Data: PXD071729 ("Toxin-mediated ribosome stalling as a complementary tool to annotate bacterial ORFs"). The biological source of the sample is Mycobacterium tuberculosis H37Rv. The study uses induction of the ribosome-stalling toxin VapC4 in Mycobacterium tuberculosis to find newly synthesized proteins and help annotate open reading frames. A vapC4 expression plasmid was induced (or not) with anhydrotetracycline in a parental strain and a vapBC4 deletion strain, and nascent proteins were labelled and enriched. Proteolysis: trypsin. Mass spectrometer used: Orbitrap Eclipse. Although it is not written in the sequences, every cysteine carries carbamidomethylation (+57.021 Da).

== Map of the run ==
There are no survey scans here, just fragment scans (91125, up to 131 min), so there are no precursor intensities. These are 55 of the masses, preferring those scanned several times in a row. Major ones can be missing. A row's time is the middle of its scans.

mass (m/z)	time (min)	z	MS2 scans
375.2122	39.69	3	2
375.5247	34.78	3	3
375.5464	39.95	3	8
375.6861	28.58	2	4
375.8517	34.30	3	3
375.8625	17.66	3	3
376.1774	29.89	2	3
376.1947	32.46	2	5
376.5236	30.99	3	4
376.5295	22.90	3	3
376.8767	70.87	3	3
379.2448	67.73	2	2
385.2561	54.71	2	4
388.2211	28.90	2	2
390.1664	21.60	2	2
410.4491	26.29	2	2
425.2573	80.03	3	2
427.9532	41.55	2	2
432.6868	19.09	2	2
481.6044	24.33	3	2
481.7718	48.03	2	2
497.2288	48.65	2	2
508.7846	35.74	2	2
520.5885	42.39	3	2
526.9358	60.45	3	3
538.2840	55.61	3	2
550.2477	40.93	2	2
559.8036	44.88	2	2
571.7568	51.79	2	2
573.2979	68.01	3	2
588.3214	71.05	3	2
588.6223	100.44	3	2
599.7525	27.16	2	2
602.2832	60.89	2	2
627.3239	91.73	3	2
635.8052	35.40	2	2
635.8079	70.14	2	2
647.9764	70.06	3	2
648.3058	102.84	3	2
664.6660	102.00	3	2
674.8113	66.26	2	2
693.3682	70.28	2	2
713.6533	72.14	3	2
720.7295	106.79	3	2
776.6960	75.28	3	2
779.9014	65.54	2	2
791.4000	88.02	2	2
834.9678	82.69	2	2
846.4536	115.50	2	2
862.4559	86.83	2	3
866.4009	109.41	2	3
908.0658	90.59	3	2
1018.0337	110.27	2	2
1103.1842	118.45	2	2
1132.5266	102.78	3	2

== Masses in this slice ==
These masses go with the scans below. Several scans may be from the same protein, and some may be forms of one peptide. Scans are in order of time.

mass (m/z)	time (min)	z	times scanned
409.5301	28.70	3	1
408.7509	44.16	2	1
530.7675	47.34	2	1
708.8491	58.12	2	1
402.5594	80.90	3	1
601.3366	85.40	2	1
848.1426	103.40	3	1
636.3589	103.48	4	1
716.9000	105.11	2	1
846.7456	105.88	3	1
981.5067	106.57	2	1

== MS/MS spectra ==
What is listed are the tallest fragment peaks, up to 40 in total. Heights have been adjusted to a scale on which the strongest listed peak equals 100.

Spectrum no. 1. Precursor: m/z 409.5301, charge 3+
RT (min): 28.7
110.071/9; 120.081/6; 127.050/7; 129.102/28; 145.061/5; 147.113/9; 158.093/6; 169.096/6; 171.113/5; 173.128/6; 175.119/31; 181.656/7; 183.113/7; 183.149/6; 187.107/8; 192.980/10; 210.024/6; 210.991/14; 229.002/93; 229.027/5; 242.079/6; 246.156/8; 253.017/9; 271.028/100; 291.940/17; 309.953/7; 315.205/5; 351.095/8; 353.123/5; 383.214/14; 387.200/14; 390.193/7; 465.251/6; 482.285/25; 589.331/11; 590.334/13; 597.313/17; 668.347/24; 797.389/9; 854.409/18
Best hit: LGDSGEADVHAR (99%)
Source protein: Putative HTH-type transcriptional regulator Rv0890c (Rv0890c, P9WMG1) (or a close relative)
Marked peaks: y1+ at 175.119, y4+ at 482.285, y6+ at 668.347, y8+ at 854.409, y5+ at 597.313, y3+ at 383.214, y7+ at 797.389, immonium H at 110.071, y2+ at 246.156, y7-H2O++ at 390.193, y1-NH3+ at 158.093, b2+ at 171.113

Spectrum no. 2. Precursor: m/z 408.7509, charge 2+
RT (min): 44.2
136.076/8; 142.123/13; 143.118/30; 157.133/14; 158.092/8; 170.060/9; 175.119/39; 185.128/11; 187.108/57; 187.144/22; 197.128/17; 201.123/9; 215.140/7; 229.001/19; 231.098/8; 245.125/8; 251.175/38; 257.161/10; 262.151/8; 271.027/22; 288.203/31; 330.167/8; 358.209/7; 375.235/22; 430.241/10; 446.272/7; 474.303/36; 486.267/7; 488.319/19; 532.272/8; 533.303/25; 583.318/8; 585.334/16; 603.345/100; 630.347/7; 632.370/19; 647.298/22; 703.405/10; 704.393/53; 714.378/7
Best hit: LAVSTAVR (85%); IGLSATVR (10%)
More than one peptide fits the precursor and some of the fragments.
Source protein: Putative HTH-type transcriptional regulator Rv0890c (Rv0890c, P9WMG1) (or a close relative)
Marked peaks (top candidate): y1+ at 175.119, y5+ at 533.303, y6+ at 632.370, a2+ at 157.133, b2+ at 185.128, y2-NH3+ at 257.161, y7+ at 703.405, y1-NH3+ at 158.092, y4+ at 446.272
Probable co-eluting peptide: LTEVLSR, 2+, precursor 409.24. Ions: b2+ at 215.140, y2+ at 262.151, y3+ at 375.235, y4+ at 474.303, y5+ at 603.345, y6+ at 704.393

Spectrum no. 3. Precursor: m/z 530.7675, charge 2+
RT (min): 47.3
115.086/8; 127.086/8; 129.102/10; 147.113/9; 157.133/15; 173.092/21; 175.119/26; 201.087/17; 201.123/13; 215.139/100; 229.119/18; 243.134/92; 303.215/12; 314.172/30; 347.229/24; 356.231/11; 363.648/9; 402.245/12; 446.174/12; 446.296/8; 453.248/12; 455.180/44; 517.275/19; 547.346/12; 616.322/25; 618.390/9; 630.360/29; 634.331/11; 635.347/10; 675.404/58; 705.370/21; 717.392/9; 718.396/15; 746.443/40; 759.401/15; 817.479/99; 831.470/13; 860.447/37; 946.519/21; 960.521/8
Best hit: AETEIDNLR (99%)
Source protein: Putative HTH-type transcriptional regulator Rv0890c (Rv0890c, P9WMG1) (or a close relative)
Marked peaks: y7+ at 860.447, y5+ at 630.360, y1+ at 175.119, a2+ at 173.092, y4+ at 517.275, b2+ at 201.087, y6+ at 759.401, y3+ at 402.245
Probable co-eluting peptide: LEAAGATVTVK, 2+, precursor 530.31. Ions: y1+ at 147.113, b2+ at 243.134, b3+ at 314.172, y3+ at 347.229, y4+ at 446.296, y5+ at 547.346, y7+ at 675.404, y8+ at 746.443, y9+ at 817.479, y10+ at 946.519

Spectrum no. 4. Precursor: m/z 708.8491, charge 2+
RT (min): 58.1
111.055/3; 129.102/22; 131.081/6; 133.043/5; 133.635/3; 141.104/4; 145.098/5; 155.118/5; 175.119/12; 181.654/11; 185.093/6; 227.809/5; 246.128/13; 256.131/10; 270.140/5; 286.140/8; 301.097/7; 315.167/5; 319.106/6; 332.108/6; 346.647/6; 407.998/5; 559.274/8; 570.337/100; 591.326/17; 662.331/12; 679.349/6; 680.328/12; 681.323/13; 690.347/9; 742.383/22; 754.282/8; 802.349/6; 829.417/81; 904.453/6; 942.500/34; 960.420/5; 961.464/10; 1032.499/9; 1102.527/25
Best hit: GVGTCISGDPNALR (99%)
Source protein: Putative HTH-type transcriptional regulator Rv0890c (Rv0890c, P9WMG1) (or a close relative)
Marked peaks: y5+ at 570.337, y8+ at 829.417, y9+ at 942.500, y10+ at 1102.527, y7+ at 742.383, a2+ at 129.102, y13++ at 680.328, y1+ at 175.119, GTC-H2O internal at 301.097, GTC internal at 319.106, b4+ at 315.167, immonium C(cam) at 133.043

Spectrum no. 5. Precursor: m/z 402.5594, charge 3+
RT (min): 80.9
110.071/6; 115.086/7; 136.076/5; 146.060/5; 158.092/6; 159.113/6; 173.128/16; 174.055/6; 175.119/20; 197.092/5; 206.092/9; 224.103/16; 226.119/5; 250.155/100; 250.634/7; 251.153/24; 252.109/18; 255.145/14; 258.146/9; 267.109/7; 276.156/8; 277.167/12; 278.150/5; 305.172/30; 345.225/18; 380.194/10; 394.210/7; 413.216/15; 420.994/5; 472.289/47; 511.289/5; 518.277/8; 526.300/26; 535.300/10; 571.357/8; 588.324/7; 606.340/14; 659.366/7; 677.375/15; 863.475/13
Best hit: AATVSVAAW[+3.9949]GIR (90%)
Source protein: Uncharacterized protein Rv0968 (Rv0968, P9WKL9)
Marked peaks: y1+ at 175.119, y3+ at 345.225, y6+ at 677.375, y5+ at 606.340, y8+ at 863.475, y4+ at 535.300, SVA internal at 258.146, y4-NH3+ at 518.277, a2+ at 115.086, y1-NH3+ at 158.092, b6-H2O+ at 511.289, b3-H2O+ at 226.119

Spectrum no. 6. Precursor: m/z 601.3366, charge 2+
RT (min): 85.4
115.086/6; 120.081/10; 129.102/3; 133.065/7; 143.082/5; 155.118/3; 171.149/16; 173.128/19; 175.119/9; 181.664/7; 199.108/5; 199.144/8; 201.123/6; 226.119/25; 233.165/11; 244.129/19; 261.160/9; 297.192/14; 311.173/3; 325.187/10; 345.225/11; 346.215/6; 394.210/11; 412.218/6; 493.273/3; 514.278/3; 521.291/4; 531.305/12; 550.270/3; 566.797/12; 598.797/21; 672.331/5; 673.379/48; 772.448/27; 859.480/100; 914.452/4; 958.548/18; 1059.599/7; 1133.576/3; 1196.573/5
Compared with scan 5, the neutral mass is about 4.00 Da lighter. The peaks in common include scan 5's y1+ and y3+. Shifted by that mass: that scan's y4+ to 531.305, y6+ to 673.379, y8+ to 859.480.
Best hit: AATVSVAAWGIR (99%)
Source protein: Uncharacterized protein Rv0968 (Rv0968, P9WKL9)
Marked peaks: y8+ at 859.480, y6+ at 673.379, y7+ at 772.448, b3-H2O+ at 226.119, b3+ at 244.129, TV-CO internal at 173.128, y9+ at 958.548, y4+ at 531.305, y3+ at 345.225, b4-H2O+ at 325.187, y1+ at 175.119, y10+ at 1059.599, TV internal at 201.123, b5-H2O+ at 412.218, a2+ at 115.086, b2+ at 143.082, y10-H2O++ at 521.291, y4-NH3+ at 514.278

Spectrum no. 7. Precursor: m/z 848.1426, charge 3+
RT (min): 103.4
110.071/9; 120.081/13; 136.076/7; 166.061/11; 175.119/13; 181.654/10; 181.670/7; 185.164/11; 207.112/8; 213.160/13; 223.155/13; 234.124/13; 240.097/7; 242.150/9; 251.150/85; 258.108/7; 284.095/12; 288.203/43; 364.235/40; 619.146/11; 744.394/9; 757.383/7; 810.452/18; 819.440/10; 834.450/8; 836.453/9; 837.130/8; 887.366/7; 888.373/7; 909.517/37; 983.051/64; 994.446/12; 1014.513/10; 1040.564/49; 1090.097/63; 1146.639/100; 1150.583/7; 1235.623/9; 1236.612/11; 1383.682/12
Best hit: LHLVDFPVTLGIRPNIPQEDLR (90%)
Source protein: ESX-1 secretion-associated protein EspG1 (espG1, P96210)
Marked peaks: y20++ at 1146.639, b2+ at 251.150, y17++ at 983.051, y19++ at 1090.097, y18++ at 1040.564, y2+ at 288.203, b3+ at 364.235, y16++ at 909.517, y21+++ at 810.452, immonium F at 120.081, y1+ at 175.119, a2+ at 223.155, LV internal at 213.160, LV-CO internal at 185.164, immonium H at 110.071, y6+ at 757.383, QE internal at 258.108, QE-H2O internal at 240.097

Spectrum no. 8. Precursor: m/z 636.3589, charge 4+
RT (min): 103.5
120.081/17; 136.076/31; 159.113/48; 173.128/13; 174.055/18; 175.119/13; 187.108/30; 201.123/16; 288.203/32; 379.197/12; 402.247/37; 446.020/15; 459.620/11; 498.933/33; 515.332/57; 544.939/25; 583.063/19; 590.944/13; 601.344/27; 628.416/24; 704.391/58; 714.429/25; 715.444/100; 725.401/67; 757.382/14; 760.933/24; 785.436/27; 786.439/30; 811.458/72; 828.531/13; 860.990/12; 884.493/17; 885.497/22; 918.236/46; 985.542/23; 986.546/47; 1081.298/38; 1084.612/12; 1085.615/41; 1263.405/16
The same neutral mass as scan 7, in a different charge state and at about the same time. Recurring here: scan 7's y1+, y2+ and y6+.
Best hit: LHLVDFPVTLGIRPNIPQEDLR (90%)
Source protein: ESX-1 secretion-associated protein EspG1 (espG1, P96210)
Marked peaks: y14++ at 811.458, b6+ at 725.401, y12++ at 704.391, y2+ at 288.203, y13++ at 760.933, immonium F at 120.081, y6+ at 757.382, y1+ at 175.119, y15++ at 860.990, y6++ at 379.197

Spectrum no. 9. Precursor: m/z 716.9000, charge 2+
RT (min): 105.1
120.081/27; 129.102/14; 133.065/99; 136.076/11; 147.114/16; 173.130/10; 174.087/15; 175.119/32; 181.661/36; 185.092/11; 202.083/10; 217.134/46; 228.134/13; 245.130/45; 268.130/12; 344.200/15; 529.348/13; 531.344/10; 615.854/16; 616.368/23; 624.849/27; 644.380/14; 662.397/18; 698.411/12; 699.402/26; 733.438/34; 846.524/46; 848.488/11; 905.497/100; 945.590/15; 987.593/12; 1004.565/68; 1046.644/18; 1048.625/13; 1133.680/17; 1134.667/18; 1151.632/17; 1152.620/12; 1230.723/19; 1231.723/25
Best hit: LAPFVGGFDLAAVR (99%)
Source protein: Putative HTH-type transcriptional regulator Rv0890c (Rv0890c, P9WMG1) (or a close relative)
Marked peaks: y9+ at 905.497, y10+ at 1004.565, y1+ at 175.119, y12++ at 624.849, immonium F at 120.081, y11+ at 1151.632, PFV internal at 344.200, y6+ at 644.380, y5+ at 529.348, y8+ at 848.488
Probable co-eluting peptide: NSPSTVLAMLATVK, 2+, precursor 716.40. Ions: y1+ at 147.114, b2+ at 202.083, y6+ at 662.397, y7+ at 733.438, y8+ at 846.524, y9+ at 945.590, y10+ at 1046.644, y11+ at 1133.680, y12+ at 1230.723

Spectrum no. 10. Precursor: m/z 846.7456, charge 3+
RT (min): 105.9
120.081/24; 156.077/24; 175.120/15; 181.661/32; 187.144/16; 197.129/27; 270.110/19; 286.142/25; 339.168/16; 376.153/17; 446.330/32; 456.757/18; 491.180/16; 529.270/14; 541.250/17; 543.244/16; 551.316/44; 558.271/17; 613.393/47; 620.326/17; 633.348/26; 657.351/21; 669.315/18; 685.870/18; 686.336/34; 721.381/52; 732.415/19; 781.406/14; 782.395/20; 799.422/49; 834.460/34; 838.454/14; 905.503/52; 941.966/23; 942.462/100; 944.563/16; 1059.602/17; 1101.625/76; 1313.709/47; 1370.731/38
Best hit: VADAEGIPYDDDAFDLVVGHAVLH (90%)
Source protein: Conserved protein (Rv3038c, I6YAZ1)
Marked peaks: y6+ at 633.348, b3+ at 286.142, immonium F at 120.081, y1+ at 156.077, y17++ at 941.966, y7+ at 732.415, y10+ at 1059.602, b4-H2O+ at 339.168, y9+ at 944.563, b6+ at 543.244

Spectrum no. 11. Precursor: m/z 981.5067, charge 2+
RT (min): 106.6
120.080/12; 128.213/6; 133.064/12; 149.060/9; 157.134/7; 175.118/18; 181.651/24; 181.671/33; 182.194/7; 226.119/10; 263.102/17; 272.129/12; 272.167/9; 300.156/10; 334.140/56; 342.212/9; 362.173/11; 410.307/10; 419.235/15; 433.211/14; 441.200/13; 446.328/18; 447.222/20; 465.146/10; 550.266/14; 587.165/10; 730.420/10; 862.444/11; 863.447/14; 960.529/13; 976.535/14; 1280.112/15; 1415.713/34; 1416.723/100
Best hit: FDAIVPDEVIAQLPYDR at M+1 (90%)
Source protein: Conserved protein (Rv3038c, I6YAZ1)
Marked peaks: y12+ isotope at 1416.723, b3+ at 334.140, y12+ at 1415.713, b4+ at 447.222, y1+ at 175.118, b2+ at 263.102, y4+ at 550.266, y7+ isotope at 863.447, VPDE internal at 441.200, immonium F at 120.080, y7+ at 862.444, DAI internal at 300.156

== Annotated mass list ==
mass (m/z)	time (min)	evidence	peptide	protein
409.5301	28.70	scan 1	LGDSGEADVHAR	Rv0890c (or a close relative)
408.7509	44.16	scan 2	LAVSTAVR	Rv0890c (or a close relative)
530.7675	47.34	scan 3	AETEIDNLR	Rv0890c (or a close relative)
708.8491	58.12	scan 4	GVGTCISGDPNALR	Rv0890c (or a close relative)
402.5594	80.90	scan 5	AATVSVAAW[+3.9949]GIR	Rv0968
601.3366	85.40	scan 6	AATVSVAAWGIR	Rv0968
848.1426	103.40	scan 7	LHLVDFPVTLGIRPNIPQEDLR	espG1
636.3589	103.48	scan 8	LHLVDFPVTLGIRPNIPQEDLR	espG1
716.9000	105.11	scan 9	LAPFVGGFDLAAVR	Rv0890c (or a close relative)
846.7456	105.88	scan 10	VADAEGIPYDDDAFDLVVGHAVLH	Conserved protein (I6YAZ1)
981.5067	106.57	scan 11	FDAIVPDEVIAQLPYDR at M+1	Conserved protein (I6YAZ1)

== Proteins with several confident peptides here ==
- Scans 1, 2, 3, 4 and 9: 5 peptides of Putative HTH-type transcriptional regulator Rv0890c (Rv0890c, P9WMG1). These scans cover residues 241-254, 305-316, 343-351, 402-409 and 499-512 of its 882 residues. Each could also come from a close relative.
- Scans 10 and 11: 2 peptides of Conserved protein (Rv3038c, I6YAZ1). These scans cover residues 64-80 and 132-155 of its 327 residues.